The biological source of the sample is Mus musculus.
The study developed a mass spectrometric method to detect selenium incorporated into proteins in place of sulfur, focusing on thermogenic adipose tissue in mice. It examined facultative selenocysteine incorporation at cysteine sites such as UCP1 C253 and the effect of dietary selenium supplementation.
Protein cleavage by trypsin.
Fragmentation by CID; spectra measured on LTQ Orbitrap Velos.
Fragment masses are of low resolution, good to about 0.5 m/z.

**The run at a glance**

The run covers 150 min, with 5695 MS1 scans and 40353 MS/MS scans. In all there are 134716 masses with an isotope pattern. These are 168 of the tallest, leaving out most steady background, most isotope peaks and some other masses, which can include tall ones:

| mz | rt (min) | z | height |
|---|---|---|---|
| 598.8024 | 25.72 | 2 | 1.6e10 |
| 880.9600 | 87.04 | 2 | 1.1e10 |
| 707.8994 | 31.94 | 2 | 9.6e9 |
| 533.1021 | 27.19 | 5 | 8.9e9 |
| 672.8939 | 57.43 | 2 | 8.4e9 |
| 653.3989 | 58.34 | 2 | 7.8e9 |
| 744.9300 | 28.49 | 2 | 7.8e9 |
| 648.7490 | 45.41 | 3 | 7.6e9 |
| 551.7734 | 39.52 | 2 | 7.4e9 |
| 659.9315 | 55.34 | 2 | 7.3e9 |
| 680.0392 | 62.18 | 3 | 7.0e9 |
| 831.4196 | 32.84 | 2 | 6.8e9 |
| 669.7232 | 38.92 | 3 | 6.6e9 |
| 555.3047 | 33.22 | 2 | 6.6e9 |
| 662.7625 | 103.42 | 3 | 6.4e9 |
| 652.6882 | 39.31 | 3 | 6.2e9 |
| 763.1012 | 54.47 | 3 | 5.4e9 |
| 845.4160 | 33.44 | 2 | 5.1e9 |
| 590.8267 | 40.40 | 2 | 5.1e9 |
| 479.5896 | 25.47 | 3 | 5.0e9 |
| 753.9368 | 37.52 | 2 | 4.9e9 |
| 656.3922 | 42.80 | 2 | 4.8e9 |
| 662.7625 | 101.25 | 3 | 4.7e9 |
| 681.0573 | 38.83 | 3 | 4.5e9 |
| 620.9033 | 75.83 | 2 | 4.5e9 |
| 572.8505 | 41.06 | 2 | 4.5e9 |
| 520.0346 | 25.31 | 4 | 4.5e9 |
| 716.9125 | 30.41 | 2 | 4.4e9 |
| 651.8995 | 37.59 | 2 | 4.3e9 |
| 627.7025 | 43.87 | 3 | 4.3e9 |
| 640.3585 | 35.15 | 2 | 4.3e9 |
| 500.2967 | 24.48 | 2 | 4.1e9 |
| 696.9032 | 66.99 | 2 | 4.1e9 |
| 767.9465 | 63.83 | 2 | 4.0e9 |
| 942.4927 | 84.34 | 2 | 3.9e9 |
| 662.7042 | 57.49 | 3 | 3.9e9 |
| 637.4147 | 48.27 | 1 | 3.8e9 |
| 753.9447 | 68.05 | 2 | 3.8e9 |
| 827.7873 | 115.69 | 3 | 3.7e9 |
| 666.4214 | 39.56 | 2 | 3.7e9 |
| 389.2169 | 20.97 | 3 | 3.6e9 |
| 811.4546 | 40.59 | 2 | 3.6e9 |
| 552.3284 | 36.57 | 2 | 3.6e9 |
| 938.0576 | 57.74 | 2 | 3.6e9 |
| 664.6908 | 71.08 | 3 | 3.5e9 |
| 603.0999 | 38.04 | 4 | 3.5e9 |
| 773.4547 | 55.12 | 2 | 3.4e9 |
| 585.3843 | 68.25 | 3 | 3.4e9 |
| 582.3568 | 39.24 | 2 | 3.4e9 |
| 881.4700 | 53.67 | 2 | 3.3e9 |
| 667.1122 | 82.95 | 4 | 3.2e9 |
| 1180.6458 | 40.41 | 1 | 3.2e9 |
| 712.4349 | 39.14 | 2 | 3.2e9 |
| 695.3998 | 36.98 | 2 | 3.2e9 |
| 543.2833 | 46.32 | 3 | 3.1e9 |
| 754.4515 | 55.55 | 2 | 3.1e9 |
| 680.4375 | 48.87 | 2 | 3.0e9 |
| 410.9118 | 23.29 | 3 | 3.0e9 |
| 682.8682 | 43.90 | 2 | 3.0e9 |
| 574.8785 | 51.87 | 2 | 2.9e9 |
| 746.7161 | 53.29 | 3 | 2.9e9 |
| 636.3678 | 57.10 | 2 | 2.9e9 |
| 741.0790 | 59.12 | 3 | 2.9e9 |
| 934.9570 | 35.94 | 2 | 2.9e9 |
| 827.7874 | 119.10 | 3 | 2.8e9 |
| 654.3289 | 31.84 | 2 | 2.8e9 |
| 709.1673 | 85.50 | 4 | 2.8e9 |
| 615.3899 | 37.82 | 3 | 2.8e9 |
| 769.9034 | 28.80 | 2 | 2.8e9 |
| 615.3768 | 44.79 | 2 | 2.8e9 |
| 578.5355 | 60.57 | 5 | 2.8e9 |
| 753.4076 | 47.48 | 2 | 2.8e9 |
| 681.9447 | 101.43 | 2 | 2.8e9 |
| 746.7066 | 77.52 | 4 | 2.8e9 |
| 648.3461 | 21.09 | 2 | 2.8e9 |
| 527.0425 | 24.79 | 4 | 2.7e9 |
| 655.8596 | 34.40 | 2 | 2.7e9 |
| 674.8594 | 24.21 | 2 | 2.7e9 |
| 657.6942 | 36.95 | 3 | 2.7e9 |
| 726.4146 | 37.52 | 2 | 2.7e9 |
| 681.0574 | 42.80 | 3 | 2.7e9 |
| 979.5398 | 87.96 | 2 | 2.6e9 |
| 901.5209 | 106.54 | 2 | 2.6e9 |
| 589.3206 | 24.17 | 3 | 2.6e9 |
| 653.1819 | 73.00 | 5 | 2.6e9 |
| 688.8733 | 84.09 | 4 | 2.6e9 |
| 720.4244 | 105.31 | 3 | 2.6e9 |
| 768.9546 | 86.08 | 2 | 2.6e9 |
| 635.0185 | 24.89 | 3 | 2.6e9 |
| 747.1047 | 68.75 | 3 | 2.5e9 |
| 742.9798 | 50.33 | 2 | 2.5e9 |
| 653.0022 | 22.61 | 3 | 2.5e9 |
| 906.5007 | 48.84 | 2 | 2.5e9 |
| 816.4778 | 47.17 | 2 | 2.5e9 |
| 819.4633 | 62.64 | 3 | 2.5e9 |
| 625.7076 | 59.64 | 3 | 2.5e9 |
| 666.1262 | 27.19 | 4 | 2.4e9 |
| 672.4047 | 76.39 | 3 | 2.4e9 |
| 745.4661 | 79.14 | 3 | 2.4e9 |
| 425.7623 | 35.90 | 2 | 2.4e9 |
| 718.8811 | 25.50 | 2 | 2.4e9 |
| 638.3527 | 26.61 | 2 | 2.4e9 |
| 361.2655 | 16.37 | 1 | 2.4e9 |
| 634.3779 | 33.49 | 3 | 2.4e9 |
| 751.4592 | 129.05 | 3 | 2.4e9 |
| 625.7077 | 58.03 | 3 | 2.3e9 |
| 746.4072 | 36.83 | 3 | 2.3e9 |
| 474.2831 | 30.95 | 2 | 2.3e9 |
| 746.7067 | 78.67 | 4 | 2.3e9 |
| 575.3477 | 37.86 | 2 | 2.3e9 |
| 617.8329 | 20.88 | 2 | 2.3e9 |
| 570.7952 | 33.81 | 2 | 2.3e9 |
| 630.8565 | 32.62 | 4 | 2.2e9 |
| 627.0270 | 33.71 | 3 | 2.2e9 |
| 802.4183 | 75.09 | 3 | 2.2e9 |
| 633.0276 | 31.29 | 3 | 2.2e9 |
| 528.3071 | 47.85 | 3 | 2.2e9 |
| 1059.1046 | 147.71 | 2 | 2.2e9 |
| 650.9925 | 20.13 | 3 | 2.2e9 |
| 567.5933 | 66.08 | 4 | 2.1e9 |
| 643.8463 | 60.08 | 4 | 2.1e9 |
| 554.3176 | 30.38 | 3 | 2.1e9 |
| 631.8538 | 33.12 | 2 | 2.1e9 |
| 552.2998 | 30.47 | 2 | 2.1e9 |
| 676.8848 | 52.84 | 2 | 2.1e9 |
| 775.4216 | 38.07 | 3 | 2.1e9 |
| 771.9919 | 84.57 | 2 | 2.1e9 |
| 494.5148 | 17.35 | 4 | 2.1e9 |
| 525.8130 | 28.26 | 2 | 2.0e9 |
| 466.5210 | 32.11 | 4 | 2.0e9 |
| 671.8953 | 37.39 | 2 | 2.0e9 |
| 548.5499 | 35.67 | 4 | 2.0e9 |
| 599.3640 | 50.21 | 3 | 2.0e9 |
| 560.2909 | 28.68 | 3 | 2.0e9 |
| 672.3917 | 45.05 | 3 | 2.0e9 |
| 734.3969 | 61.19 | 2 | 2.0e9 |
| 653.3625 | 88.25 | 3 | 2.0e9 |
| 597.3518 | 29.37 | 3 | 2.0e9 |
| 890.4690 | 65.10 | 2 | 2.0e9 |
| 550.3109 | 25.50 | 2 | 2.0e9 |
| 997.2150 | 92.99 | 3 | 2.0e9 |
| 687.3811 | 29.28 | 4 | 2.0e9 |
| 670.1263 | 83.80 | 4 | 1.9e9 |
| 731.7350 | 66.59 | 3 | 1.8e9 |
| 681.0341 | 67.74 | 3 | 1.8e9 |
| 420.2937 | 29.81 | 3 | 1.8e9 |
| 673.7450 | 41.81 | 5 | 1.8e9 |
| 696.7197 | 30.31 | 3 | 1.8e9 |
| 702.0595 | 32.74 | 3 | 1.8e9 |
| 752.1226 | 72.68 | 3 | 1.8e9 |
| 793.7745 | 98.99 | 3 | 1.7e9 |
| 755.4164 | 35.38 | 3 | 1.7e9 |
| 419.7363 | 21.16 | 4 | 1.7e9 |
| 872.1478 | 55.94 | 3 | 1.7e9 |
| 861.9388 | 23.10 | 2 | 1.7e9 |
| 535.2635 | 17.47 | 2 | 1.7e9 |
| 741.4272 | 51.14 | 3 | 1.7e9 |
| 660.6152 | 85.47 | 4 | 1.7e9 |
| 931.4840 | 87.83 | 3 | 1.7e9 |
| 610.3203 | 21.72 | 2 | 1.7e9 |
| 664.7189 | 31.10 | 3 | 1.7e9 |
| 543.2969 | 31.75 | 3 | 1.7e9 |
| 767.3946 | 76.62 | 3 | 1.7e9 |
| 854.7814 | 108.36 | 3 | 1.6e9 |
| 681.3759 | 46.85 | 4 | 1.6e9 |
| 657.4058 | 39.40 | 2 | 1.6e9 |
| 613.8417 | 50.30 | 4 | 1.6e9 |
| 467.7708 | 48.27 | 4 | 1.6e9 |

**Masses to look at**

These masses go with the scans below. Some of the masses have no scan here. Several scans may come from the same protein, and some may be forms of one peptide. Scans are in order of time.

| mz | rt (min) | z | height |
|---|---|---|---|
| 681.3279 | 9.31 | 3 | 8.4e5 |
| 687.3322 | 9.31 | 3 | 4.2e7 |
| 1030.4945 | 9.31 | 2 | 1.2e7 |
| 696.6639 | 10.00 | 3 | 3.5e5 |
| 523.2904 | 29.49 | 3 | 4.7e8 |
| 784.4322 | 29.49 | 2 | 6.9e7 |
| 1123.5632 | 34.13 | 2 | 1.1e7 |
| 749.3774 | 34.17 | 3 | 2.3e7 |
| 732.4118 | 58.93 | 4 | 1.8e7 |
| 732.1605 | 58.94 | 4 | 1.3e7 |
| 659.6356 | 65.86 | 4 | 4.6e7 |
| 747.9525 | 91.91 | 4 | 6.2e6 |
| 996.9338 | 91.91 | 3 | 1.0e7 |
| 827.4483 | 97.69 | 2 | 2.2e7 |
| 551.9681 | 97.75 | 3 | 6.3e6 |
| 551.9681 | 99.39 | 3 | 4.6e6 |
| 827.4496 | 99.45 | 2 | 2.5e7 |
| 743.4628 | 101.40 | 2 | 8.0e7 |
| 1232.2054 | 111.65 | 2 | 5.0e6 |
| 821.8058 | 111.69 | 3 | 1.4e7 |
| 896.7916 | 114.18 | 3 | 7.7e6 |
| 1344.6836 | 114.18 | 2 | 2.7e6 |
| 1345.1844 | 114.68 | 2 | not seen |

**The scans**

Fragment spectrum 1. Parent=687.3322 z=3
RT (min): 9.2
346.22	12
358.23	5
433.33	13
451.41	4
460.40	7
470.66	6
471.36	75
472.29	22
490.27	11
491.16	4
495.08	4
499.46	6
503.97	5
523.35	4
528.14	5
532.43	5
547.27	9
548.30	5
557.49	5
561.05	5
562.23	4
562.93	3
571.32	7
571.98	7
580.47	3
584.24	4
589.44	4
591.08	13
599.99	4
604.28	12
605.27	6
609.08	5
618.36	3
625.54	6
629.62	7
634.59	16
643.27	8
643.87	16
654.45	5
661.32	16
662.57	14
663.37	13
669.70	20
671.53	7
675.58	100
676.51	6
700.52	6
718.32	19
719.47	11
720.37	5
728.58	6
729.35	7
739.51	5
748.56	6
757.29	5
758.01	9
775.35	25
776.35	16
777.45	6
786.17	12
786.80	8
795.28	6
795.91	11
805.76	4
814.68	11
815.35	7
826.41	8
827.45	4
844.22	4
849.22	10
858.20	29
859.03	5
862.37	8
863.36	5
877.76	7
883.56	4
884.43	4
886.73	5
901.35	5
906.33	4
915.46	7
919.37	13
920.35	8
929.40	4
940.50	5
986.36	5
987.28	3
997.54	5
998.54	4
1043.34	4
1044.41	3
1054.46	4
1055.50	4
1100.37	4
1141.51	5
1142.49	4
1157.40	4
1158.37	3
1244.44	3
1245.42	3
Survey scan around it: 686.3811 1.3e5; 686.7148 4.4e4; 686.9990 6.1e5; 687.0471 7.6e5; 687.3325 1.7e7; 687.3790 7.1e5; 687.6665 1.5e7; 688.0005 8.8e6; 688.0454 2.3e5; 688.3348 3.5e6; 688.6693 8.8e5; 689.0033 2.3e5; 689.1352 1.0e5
Suggested sequence: [TMT6plex]-QIPGGGSGGGGSGSGGGGGGSGGGR - secure, 99%
Peaks accounted for: y4+ = 346.22, b1+ = 358.23, y5+ = 433.33, b2+ = 471.36, b2+ isotope = 472.29, y6+ = 490.27, y6+ isotope = 491.16, y7+ = 547.27, b13-H2O++ = 591.08, y8+ = 604.28, y8+ isotope = 605.27, b14-H2O++ = 634.59, y9+ = 661.32, y10+ = 718.32, y10+ isotope = 719.47, b6+ = 739.51, y11+ = 775.35, y11+ isotope = 776.35, b19++ = 786.17, b20++ = 814.68, b7+ = 826.41, b7+ isotope = 827.45, b21++ = 858.20, y12+ = 862.37, y12+ isotope = 863.36, b8+ = 883.56, y13+ = 919.37, y13+ isotope = 920.35, b9+ = 940.50, b10+ = 997.54, b10+ isotope = 998.54, b11+ = 1054.46, b12+ = 1141.51, b12+ isotope = 1142.49

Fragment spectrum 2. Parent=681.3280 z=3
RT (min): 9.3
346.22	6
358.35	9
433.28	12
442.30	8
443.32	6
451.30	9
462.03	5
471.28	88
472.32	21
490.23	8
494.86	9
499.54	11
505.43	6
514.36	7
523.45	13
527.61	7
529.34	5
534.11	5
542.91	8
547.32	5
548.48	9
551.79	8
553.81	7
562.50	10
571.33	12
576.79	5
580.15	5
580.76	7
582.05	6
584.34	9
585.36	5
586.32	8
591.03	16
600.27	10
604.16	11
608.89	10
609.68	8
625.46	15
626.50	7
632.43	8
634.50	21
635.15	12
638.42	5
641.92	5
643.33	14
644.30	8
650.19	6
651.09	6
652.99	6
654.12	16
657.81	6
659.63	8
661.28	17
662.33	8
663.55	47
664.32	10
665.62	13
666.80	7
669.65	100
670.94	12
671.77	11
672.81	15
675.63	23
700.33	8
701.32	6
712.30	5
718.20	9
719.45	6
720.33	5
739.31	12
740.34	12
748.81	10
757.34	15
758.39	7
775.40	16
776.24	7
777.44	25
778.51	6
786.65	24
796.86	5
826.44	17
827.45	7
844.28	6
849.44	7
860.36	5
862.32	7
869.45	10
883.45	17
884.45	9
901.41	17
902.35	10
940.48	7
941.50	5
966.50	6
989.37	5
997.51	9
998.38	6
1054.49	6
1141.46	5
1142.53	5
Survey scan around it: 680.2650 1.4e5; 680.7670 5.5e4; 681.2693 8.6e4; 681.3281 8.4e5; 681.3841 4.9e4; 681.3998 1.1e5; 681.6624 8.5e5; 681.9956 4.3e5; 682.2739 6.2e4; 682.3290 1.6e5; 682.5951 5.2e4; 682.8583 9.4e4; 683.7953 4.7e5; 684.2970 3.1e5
Suggested sequence: no confident match

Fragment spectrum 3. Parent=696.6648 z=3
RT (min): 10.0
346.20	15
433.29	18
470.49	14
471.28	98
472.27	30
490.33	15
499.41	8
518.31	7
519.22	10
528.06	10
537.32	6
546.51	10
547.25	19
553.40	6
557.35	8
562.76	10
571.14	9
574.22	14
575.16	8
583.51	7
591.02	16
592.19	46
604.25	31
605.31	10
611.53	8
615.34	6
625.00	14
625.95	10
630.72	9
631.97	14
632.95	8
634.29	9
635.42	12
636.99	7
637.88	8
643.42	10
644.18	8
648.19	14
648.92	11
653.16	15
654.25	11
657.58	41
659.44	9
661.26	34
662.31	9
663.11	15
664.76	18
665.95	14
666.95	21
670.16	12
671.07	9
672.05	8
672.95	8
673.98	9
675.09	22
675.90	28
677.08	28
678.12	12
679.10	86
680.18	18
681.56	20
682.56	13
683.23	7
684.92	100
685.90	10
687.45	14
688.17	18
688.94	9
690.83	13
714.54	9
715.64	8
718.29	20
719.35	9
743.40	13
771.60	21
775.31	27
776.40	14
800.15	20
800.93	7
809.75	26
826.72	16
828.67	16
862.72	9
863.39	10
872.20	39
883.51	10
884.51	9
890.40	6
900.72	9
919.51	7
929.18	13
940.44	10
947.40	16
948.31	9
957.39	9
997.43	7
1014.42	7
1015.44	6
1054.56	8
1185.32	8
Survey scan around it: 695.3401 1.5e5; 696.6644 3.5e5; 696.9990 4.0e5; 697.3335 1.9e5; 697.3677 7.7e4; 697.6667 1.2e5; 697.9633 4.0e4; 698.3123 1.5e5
Against scan 1, the neutral mass is about 28.00 Da heavier. The peaks in common include scan 1's b10+, b11+, y4+, y7+, y8+, y9+, y10+ and y11+. Shifted by that mass, divided by the ion's charge: that scan's b21++ to 872.20, y12+ to 890.40, y13+ to 947.40.
Suggested sequence: [TMT6plex]-QIPGGGSGGGGSGS[Formyl]GGGGGGSGGGR - favoured, 80% or [TMT6plex]-QIPGGGSGGGGS[Formyl]GSGGGGGGSGGGR - outside chance, 5%
The site of the modification is ambiguous.
Peaks accounted for (top candidate): y4+ = 346.20, b2+ = 471.28, b2+ isotope = 472.27, y15-H2O++ = 537.32, y7+ = 547.25, y8+ = 604.25, y8+ isotope = 605.31, y18++ = 631.97, b14++ = 657.58, y9+ = 661.26, y9+ isotope = 662.31, b16++ = 714.54, y10+ = 718.29, y10+ isotope = 719.35, b18++ = 771.60, y11+ = 775.31, y11+ isotope = 776.40, b21++ = 872.20, b8+ = 883.51, y12+ = 890.40, b23++ = 929.18, b9+ = 940.44, y13+ = 947.40, y13+ isotope = 948.31, b24++ = 957.39, b10+ = 997.43, b11+ = 1054.56

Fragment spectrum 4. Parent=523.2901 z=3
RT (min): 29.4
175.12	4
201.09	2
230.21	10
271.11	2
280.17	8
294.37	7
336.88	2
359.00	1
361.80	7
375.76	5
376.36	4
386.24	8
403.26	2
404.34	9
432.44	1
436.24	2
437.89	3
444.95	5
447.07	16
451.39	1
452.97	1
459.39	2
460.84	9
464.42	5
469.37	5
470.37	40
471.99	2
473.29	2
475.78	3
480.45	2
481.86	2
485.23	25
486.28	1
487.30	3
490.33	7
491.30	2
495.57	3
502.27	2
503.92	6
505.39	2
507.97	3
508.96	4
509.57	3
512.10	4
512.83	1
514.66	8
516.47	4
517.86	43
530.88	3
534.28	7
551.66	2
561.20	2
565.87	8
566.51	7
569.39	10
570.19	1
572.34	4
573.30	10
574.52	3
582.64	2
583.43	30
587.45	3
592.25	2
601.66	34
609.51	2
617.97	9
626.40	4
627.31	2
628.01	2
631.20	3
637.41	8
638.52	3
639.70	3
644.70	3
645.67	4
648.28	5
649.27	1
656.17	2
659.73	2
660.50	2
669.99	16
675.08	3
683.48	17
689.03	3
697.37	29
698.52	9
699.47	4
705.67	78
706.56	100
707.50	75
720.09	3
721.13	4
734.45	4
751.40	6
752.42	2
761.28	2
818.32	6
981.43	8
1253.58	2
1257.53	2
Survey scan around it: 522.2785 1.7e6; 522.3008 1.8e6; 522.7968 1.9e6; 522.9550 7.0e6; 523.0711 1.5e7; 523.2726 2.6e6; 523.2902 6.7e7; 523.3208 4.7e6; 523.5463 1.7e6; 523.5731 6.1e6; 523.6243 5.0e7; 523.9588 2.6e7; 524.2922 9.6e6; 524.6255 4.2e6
Suggested sequence: [TMT6plex]-K[TMT6plex]YGLNMC[Nethylmaleimide]R - secure, 99%
Peaks accounted for: y1+ = 175.12, y2-NH3+ = 386.24, y2+ = 403.26, b3++ = 404.34, b4++ = 460.84, b5++ = 517.86, y3+ = 534.28, b6++ = 583.43, b1+ = 587.45, y4+ = 648.28, y4+ isotope = 649.27, b7++ = 697.37, y5+ = 761.28, y6+ = 818.32, y7+ = 981.43

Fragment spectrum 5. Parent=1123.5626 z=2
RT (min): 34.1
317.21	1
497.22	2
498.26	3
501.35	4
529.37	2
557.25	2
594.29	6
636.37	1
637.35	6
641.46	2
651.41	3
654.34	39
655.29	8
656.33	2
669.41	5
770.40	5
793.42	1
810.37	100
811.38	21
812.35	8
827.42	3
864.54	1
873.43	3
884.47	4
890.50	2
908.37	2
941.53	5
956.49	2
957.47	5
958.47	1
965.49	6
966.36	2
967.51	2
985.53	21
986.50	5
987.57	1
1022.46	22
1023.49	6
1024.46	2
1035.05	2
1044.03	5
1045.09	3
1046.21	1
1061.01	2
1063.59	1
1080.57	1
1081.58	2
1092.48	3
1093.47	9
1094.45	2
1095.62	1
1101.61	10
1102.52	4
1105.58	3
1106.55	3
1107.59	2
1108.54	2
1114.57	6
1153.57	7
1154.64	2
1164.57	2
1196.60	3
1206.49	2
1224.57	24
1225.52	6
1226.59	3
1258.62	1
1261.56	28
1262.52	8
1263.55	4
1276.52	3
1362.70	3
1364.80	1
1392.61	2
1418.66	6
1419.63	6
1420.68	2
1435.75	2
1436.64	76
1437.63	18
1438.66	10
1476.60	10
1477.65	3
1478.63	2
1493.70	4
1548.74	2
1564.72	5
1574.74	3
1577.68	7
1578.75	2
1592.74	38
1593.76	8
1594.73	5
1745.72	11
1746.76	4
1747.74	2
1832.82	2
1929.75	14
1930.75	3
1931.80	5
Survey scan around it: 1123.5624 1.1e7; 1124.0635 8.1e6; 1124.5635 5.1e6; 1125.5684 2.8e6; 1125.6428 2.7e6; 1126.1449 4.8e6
Suggested sequence: [TMT6plex]-SPSPATGGTPAAPDGVPPC[Nethylmaleimide]GR - secure, 99%
Peaks accounted for: b3+ = 501.35, y4+ = 557.25, a5+ = 641.46, b5-H2O+ = 651.41, y5+ = 654.34, y5+ isotope = 655.29, b5+ = 669.41, b6+ = 770.40, y7+ = 810.37, y7+ isotope = 811.38, b7+ = 827.42, y18++ = 873.43, b8+ = 884.47, a9+ = 957.47, y20++ = 965.49, b9-H2O+ = 967.51, b9+ = 985.53, b9+ isotope = 986.50, y9+ = 1022.46, y9+ isotope = 1023.49, y10+ = 1093.47, y10+ isotope = 1094.45, prec-H2O++ = 1114.57, b11+ = 1153.57, b11+ isotope = 1154.64, a12+ = 1196.60, b12+ = 1224.57, b12+ isotope = 1225.52, y12+ = 1261.56, y12+ isotope = 1262.52, y13+ = 1362.70, b14-H2O+ = 1418.66, b14+ = 1436.64, b14+ isotope = 1437.63, y15+ = 1476.60, y15+ isotope = 1477.65, b15+ = 1493.70, b16-H2O+ = 1574.74, y16+ = 1577.68, y16+ isotope = 1578.75, b16+ = 1592.74, b16+ isotope = 1593.76, y18+ = 1745.72, y18+ isotope = 1746.76, y20+ = 1929.75, y20+ isotope = 1930.75

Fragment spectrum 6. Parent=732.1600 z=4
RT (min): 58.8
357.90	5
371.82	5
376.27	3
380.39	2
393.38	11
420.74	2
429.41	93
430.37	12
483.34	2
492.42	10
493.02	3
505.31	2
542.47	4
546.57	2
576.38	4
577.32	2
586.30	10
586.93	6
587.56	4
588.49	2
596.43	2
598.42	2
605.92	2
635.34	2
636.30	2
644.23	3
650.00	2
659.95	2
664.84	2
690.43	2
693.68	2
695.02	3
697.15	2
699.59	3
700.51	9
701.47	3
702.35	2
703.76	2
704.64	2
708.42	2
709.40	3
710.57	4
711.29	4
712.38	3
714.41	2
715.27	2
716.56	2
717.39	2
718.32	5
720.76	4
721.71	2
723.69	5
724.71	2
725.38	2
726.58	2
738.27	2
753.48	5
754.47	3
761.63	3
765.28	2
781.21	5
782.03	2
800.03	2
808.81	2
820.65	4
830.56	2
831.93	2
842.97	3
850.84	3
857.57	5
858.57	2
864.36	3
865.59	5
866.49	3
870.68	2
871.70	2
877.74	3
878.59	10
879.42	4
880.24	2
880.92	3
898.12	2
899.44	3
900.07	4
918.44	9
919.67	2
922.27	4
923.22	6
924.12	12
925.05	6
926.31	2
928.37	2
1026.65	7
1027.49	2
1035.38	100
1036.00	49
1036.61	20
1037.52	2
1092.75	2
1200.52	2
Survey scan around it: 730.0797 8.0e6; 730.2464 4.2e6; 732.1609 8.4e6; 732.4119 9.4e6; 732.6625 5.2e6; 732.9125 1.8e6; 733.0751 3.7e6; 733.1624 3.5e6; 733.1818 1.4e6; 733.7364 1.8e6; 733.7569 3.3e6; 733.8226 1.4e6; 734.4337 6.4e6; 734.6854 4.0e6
Suggested sequence: [TMT6plex]-NRIEDPEINSIEDVK[TMT6plex]EGQLLR - secure, 99%
Peaks accounted for: b5++ = 429.41, y5+ = 586.30, y10++ = 708.42, y6+ = 715.27, b5+ = 857.57, b5+ isotope = 858.57, y13++ = 865.59, b14-H2O++ = 918.44, y14++ = 922.27, y16++ = 1035.38

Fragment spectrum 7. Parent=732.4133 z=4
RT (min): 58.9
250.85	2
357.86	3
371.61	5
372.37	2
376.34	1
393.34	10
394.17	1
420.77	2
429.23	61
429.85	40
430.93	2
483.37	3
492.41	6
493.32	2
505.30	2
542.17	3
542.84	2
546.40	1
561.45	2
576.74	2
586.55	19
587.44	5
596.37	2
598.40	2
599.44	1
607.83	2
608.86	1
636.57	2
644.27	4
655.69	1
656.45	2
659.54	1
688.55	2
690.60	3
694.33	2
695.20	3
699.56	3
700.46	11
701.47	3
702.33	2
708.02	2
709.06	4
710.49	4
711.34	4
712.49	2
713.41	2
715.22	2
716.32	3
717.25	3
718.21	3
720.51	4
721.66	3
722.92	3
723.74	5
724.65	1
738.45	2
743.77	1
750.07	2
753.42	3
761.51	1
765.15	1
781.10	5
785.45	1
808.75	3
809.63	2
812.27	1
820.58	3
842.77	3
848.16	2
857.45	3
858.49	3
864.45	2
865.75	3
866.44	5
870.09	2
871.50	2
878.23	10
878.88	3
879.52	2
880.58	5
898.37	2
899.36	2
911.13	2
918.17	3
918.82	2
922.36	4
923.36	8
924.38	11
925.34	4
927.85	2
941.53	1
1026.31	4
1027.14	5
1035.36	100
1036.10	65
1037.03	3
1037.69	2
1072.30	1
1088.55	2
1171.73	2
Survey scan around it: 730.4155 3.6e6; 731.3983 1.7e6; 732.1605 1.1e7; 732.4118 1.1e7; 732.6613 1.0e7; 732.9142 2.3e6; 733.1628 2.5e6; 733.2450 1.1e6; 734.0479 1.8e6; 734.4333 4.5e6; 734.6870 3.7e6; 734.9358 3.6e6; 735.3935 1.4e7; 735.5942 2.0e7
Suggested sequence: [TMT6plex]-NRIEDPEINSIEDVK[TMT6plex]EGQLLR selected as M+1 - probable, 95%
Peaks accounted for: b5++ = 429.23, b2-NH3+ = 483.37, y5+ or y8++ = 586.55, b12++ = 820.58, b5+ = 857.45, b13++ = 878.23, y16++ = 1035.36

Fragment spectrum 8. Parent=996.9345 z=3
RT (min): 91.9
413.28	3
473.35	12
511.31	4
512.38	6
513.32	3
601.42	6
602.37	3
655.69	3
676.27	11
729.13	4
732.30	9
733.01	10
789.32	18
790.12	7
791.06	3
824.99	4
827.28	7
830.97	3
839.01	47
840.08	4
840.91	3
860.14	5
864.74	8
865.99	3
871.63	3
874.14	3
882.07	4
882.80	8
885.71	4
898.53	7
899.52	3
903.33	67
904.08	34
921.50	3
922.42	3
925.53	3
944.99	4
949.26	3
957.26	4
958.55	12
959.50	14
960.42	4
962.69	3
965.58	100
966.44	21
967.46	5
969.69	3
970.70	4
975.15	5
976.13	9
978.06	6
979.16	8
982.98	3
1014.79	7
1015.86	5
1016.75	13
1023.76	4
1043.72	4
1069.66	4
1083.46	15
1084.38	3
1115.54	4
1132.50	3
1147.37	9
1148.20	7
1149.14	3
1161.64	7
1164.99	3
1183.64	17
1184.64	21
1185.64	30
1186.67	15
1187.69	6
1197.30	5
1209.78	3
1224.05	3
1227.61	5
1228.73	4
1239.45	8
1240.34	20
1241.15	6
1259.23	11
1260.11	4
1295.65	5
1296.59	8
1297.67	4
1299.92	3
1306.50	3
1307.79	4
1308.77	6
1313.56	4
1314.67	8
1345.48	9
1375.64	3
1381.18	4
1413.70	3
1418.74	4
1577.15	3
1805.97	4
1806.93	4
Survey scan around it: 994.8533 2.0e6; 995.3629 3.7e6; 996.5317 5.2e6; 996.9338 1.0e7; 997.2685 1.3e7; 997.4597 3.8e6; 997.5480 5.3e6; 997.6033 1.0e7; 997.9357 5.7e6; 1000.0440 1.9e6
Suggested sequence: [TMT6plex]-APIPQK[TMT6plex]QEILVEPEPLFGAPK[TMT6plex] - secure, 99%
Peaks accounted for: y2+ = 473.35, b3+ = 511.31, y4+ = 601.42, b8++ = 676.27, b9++ = 732.30, b10++ = 789.32, b11++ = 839.01, b12++ = 903.33, y7+ = 958.55, y8-H2O+ = 1069.66, y9+ = 1184.64, b17-H2O++ = 1185.64, y10+ = 1313.56, b10+ = 1577.15

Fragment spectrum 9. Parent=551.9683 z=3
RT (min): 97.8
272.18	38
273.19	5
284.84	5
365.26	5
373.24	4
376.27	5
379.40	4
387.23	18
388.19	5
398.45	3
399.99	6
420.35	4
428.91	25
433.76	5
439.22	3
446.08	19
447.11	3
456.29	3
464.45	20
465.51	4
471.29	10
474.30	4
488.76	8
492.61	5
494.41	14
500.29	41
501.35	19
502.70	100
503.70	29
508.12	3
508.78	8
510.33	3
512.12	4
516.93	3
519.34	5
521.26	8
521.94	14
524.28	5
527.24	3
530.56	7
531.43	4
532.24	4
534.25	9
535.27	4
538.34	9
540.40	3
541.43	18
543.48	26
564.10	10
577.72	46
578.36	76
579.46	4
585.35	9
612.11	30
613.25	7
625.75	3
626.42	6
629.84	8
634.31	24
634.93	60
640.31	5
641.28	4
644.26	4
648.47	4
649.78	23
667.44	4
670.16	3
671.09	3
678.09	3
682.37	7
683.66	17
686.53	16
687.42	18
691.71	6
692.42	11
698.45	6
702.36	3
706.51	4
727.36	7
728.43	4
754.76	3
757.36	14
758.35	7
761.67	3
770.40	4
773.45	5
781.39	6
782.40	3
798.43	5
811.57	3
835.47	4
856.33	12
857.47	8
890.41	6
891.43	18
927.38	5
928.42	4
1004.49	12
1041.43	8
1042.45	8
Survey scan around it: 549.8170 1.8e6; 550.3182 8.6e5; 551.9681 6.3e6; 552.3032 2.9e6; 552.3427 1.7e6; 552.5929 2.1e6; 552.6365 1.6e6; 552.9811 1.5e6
Suggested sequence: [TMT6plex]-DAC[Nethylmaleimide]LVANILDPR - probable, 90%
Peaks accounted for: y2+ = 272.18, y3+ = 387.23, b5++ = 428.91, b6++ = 464.45, y4+ = 500.29, b8++ = 577.72, b9++ = 634.31, b3+ = 644.26, y6+ = 727.36, y6+ isotope = 728.43, b4+ = 757.36, b4+ isotope = 758.35, y7+ = 798.43, b5+ = 856.33, b5+ isotope = 857.47, b7+ = 1041.43

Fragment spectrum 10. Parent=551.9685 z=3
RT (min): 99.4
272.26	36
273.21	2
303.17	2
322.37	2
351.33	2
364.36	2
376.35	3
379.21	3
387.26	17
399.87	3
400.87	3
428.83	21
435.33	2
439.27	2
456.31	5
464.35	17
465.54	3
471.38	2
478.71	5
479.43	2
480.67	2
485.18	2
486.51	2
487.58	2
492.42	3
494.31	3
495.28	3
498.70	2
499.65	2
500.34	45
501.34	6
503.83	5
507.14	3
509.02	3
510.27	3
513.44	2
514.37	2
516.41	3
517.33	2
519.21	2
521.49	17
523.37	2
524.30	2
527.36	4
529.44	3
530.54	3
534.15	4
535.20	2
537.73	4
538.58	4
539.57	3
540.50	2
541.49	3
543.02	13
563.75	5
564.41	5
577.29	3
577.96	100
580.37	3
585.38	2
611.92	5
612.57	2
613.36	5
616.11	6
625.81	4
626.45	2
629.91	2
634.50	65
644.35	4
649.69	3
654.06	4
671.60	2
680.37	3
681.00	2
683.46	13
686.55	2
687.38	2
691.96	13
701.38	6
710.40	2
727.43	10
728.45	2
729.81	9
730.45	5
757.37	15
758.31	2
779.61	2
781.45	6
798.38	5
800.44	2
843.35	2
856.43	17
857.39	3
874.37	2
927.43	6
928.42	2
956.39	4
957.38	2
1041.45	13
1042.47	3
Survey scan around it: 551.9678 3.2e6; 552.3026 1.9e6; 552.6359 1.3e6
The same precursor as scan 9, but 2 min later. The peaks in common include scan 9's b7+, b8++, b9++, y2+, y3+, y4+, y6+ and y7+.
Suggested sequence: [TMT6plex]-DAC[Nethylmaleimide]LVANILDPR - secure, 99%
Peaks accounted for: y2+ = 272.26, y3+ = 387.26, b5++ = 428.83, b6++ = 464.35, y4+ = 500.34, y4+ isotope = 501.34, b7++ = 521.49, b8++ = 577.96, y5+ = 613.36, b9++ = 634.50, b3+ = 644.35, b10++ = 691.96, y6+ = 727.43, y6+ isotope = 728.45, b4+ = 757.37, b4+ isotope = 758.31, y7+ = 798.38, b5+ = 856.43, b5+ isotope = 857.39, b6+ = 927.43, b6+ isotope = 928.42, b7+ = 1041.45, b7+ isotope = 1042.47

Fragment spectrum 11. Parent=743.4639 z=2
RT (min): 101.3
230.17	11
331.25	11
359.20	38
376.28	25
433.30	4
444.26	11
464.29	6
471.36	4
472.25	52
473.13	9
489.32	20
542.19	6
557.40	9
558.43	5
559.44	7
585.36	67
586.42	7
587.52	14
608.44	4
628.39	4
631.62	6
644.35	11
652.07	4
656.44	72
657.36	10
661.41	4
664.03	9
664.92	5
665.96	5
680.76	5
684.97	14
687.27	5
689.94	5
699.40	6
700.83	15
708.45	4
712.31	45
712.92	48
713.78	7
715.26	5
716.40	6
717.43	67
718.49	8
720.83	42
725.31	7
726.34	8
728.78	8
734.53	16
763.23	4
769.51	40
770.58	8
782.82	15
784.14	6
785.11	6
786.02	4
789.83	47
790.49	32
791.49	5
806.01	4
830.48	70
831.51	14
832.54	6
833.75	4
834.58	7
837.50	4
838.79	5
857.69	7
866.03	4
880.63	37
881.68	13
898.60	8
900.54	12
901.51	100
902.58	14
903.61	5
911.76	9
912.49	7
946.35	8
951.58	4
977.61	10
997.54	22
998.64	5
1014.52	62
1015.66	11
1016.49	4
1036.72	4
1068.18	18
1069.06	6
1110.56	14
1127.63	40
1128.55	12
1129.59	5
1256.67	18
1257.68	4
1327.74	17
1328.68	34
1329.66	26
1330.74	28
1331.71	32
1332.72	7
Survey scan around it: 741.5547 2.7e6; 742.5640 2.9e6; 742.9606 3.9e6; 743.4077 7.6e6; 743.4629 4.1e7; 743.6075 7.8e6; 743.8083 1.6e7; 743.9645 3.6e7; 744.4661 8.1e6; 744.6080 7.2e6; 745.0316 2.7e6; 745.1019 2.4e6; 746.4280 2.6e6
Suggested sequence: [TMT6plex]-ELLALC[Nethylmaleimide]LK[TMT6plex] - secure, 99%
Peaks accounted for: a1+ = 331.25, b1+ = 359.20, y1+ = 376.28, a2+ = 444.26, y2-H2O+ = 471.36, b2+ = 472.25, b2+ isotope = 473.13, y2+ = 489.32, a3+ = 557.40, b3+ = 585.36, b3+ isotope = 586.42, a4+ = 628.39, b4+ = 656.44, b4+ isotope = 657.36, y3-H2O+ = 699.40, y3+ = 717.43, y3+ isotope = 718.49, prec-H2O++ = 734.53, b5+ = 769.51, b5+ isotope = 770.58, y4+ = 830.48, y4+ isotope = 831.51, y5+ = 901.51, y5+ isotope = 902.58, b6+ = 997.54, b6+ isotope = 998.64, y6+ = 1014.52, y6+ isotope = 1015.66, b7+ = 1110.56, y7+ = 1127.63, y7+ isotope = 1128.55

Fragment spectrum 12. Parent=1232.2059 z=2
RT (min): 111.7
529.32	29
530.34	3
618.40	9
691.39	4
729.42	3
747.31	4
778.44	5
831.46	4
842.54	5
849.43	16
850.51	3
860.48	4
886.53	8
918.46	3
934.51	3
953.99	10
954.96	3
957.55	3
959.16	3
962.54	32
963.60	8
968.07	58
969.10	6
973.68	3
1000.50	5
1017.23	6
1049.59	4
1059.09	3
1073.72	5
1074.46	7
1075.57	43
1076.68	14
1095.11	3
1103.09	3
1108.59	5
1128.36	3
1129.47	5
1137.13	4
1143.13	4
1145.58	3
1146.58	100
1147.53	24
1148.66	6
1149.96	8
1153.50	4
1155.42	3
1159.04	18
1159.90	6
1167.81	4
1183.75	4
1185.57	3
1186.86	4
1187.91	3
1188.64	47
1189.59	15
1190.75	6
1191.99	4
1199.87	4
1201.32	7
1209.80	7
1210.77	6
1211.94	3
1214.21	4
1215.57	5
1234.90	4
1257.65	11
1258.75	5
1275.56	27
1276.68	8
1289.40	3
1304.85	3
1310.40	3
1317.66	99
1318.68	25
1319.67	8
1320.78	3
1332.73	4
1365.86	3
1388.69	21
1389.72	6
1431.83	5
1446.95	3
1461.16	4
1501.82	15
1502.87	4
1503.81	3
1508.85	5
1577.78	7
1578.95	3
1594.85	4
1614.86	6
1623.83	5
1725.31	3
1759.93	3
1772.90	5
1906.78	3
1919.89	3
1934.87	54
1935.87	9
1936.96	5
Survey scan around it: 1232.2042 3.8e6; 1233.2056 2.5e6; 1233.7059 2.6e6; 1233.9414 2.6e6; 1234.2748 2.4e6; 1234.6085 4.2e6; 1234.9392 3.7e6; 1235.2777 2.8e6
Suggested sequence: [TMT6plex]-VNTFSALLLEPYK[TMT6plex]PPSTQ - secure, 99%
Peaks accounted for: y5+ = 529.32, y5+ isotope = 530.34, b4+ = 691.39, b5+ = 778.44, b6-H2O+ = 831.46, b6+ = 849.43, b6+ isotope = 850.51, y6+ = 886.53, a7+ = 934.51, b7+ = 962.54, b7+ isotope = 963.60, b13++ = 968.07, y7+ = 1049.59, b8+ = 1075.57, b8+ isotope = 1076.68, y8+ = 1146.58, y8+ isotope = 1147.53, b17++ = 1159.04, b9+ = 1188.64, b9+ isotope = 1189.59, y9-H2O+ = 1257.65, y9-H2O+ isotope = 1258.75, y9+ = 1275.56, y9+ isotope = 1276.68, b10+ = 1317.66, b10+ isotope = 1318.68, y10+ = 1388.69, y10+ isotope = 1389.72, y11+ = 1501.82, y11+ isotope = 1502.87, b12+ = 1577.78, b12+ isotope = 1578.95, y12+ = 1614.86, y14+ = 1772.90

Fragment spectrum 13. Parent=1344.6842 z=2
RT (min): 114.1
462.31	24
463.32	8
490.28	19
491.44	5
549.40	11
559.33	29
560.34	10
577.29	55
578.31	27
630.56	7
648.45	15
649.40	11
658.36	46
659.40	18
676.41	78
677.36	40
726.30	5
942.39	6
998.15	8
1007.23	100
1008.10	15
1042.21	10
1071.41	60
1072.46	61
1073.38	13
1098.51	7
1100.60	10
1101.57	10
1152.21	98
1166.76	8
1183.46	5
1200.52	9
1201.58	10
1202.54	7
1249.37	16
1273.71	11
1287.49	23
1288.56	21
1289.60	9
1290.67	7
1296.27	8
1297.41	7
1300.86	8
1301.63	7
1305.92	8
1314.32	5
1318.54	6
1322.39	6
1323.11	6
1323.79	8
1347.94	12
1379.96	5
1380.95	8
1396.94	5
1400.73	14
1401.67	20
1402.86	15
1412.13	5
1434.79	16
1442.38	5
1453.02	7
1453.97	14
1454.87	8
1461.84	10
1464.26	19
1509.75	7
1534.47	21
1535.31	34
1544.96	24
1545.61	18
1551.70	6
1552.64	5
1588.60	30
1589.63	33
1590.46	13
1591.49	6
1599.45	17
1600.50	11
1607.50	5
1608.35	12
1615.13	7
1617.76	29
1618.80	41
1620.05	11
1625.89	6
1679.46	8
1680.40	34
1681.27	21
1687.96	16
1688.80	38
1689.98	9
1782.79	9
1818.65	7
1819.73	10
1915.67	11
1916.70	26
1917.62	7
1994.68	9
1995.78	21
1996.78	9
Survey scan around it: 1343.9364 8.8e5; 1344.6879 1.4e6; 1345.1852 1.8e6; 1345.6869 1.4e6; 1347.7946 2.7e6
Suggested sequence: [TMT6plex]-IFSVPPTEGMLSEPSFYDTVSR - secure, 99%
Peaks accounted for: a2+ or y4+ = 462.31, b2+ = 490.28, b2+ isotope = 491.44, a3+ = 549.40, b3-H2O+ = 559.33, b3-H2O+ isotope = 560.34, b3+ or y5+ = 577.29, a4+ = 648.45, b4-H2O+ = 658.36, b4-H2O+ isotope = 659.40, b4+ = 676.41, b4+ isotope = 677.36, y18++ = 1007.23, y9+ = 1071.41, a8+ = 1072.46, b8+ = 1100.60, y10-NH3+ = 1183.46, y10+ = 1200.52, y11+ = 1287.49, b10+ = 1288.56, b10+ isotope = 1289.60, y12+ = 1400.73, b11+ = 1401.67, b11+ isotope = 1402.86, y14+ = 1588.60, y14+ isotope = 1589.63, b13+ = 1617.76, y16+ = 1818.65, y16+ isotope = 1819.73, y17+ = 1915.67, y18-NH3+ = 1995.78, y18-NH3+ isotope = 1996.78

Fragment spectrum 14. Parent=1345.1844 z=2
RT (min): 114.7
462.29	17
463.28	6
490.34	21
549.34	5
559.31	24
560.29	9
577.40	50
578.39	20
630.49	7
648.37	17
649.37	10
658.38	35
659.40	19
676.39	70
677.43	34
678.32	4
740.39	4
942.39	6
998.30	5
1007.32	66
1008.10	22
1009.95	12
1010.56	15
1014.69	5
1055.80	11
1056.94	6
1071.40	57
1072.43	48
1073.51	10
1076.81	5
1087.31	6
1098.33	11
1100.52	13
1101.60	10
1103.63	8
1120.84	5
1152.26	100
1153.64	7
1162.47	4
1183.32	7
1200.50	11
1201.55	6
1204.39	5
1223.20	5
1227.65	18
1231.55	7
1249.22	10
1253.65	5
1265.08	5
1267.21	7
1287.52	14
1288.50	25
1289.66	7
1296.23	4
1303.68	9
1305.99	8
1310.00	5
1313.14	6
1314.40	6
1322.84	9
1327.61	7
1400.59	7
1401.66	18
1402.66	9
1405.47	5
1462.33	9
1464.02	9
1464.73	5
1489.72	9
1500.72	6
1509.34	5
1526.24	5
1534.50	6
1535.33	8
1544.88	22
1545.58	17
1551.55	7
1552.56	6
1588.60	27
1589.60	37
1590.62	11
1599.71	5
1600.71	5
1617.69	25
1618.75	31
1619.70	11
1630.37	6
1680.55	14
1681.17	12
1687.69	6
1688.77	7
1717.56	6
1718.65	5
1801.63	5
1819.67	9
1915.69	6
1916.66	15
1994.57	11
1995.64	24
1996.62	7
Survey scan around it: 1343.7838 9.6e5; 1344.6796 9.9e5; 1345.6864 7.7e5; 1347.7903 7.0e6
Suggested sequence: [TMT6plex]-IFSVPPTEGMLSEPSFYDTVSR selected as M+1 - secure, 99%
Peaks accounted for: y4+ or a2+ = 462.29, b2+ = 490.34, a3+ = 549.34, b3-H2O+ or y5-H2O+ = 559.31, b3+ or y5+ = 577.40, a4+ = 648.37, b4-H2O+ = 658.38, b4-H2O+ isotope = 659.40, b4+ = 676.39, b4+ isotope = 677.43, y6+ = 740.39, y18++ = 1007.32, y9+ = 1071.40, y9+ isotope = 1072.43, b8+ = 1100.52, b8+ isotope = 1101.60, y10-NH3+ = 1183.32, y10+ = 1200.50, y10+ isotope = 1201.55, y11+ = 1287.52, b10+ = 1288.50, b10+ isotope = 1289.66, y12+ = 1400.59, b11+ = 1401.66, b11+ isotope = 1402.66, y14+ = 1588.60, b13-H2O+ = 1599.71, b13-H2O+ isotope = 1600.71, b13+ = 1617.69, b13+ isotope = 1618.75, y15+ = 1717.56, y15+ isotope = 1718.65, y17+ = 1915.69

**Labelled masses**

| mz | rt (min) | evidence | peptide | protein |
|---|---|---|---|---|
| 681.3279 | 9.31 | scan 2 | unknown | - |
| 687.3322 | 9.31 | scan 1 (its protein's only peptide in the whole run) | [TMT6plex]-QIPGGGSGGGGSGSGGGGGGSGGGR | Srp68 (rests on one peptide) |
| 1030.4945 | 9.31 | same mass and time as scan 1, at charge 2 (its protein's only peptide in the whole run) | [TMT6plex]-QIPGGGSGGGGSGSGGGGGGSGGGR | Srp68 (rests on one peptide) |
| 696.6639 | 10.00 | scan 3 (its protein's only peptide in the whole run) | [TMT6plex]-QIPGGGSGGGGSGS[Formyl]GGGGGGSGGGR (site uncertain) | Srp68 (rests on one peptide) |
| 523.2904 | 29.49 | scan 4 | [TMT6plex]-K[TMT6plex]YGLNMC[Nethylmaleimide]R | Rps29 |
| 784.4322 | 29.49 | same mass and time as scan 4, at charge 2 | [TMT6plex]-K[TMT6plex]YGLNMC[Nethylmaleimide]R | Rps29 |
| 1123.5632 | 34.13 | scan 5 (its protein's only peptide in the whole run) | [TMT6plex]-SPSPATGGTPAAPDGVPPC[Nethylmaleimide]GR | Adrb3 (rests on one peptide) |
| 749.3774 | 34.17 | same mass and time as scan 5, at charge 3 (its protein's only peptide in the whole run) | [TMT6plex]-SPSPATGGTPAAPDGVPPC[Nethylmaleimide]GR | Adrb3 (rests on one peptide) |
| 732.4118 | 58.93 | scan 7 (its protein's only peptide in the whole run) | [TMT6plex]-NRIEDPEINSIEDVK[TMT6plex]EGQLLR selected as M+1 | Pdcd11 (rests on one peptide) |
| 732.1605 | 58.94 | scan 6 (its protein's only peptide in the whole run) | [TMT6plex]-NRIEDPEINSIEDVK[TMT6plex]EGQLLR | Pdcd11 (rests on one peptide) |
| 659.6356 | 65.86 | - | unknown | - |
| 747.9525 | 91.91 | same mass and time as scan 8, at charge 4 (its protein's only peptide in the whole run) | [TMT6plex]-APIPQK[TMT6plex]QEILVEPEPLFGAPK[TMT6plex] | Ubxn7 (rests on one peptide) |
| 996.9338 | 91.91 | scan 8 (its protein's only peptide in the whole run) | [TMT6plex]-APIPQK[TMT6plex]QEILVEPEPLFGAPK[TMT6plex] | Ubxn7 (rests on one peptide) |
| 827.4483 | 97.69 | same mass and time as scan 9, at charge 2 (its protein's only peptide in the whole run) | [TMT6plex]-DAC[Nethylmaleimide]LVANILDPR | Vps53 (rests on one peptide) |
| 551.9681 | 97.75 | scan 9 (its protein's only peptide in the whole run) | [TMT6plex]-DAC[Nethylmaleimide]LVANILDPR | Vps53 (rests on one peptide) |
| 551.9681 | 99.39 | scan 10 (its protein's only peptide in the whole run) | [TMT6plex]-DAC[Nethylmaleimide]LVANILDPR | Vps53 (rests on one peptide) |
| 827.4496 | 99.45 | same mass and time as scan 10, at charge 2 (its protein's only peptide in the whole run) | [TMT6plex]-DAC[Nethylmaleimide]LVANILDPR | Vps53 (rests on one peptide) |
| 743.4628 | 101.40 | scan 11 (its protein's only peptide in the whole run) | [TMT6plex]-ELLALC[Nethylmaleimide]LK[TMT6plex] | Nmd3 (rests on one peptide) |
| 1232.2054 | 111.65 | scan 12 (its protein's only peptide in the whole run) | [TMT6plex]-VNTFSALLLEPYK[TMT6plex]PPSTQ | Get3 (rests on one peptide) |
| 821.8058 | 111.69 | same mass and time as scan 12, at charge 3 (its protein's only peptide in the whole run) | [TMT6plex]-VNTFSALLLEPYK[TMT6plex]PPSTQ | Get3 (rests on one peptide) |
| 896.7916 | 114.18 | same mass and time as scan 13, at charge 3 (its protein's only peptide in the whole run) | [TMT6plex]-IFSVPPTEGMLSEPSFYDTVSR | Smim19 (rests on one peptide) |
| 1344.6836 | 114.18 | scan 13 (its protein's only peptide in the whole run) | [TMT6plex]-IFSVPPTEGMLSEPSFYDTVSR | Smim19 (rests on one peptide) |
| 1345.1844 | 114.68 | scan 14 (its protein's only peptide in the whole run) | [TMT6plex]-IFSVPPTEGMLSEPSFYDTVSR selected as M+1 | Smim19 (rests on one peptide) |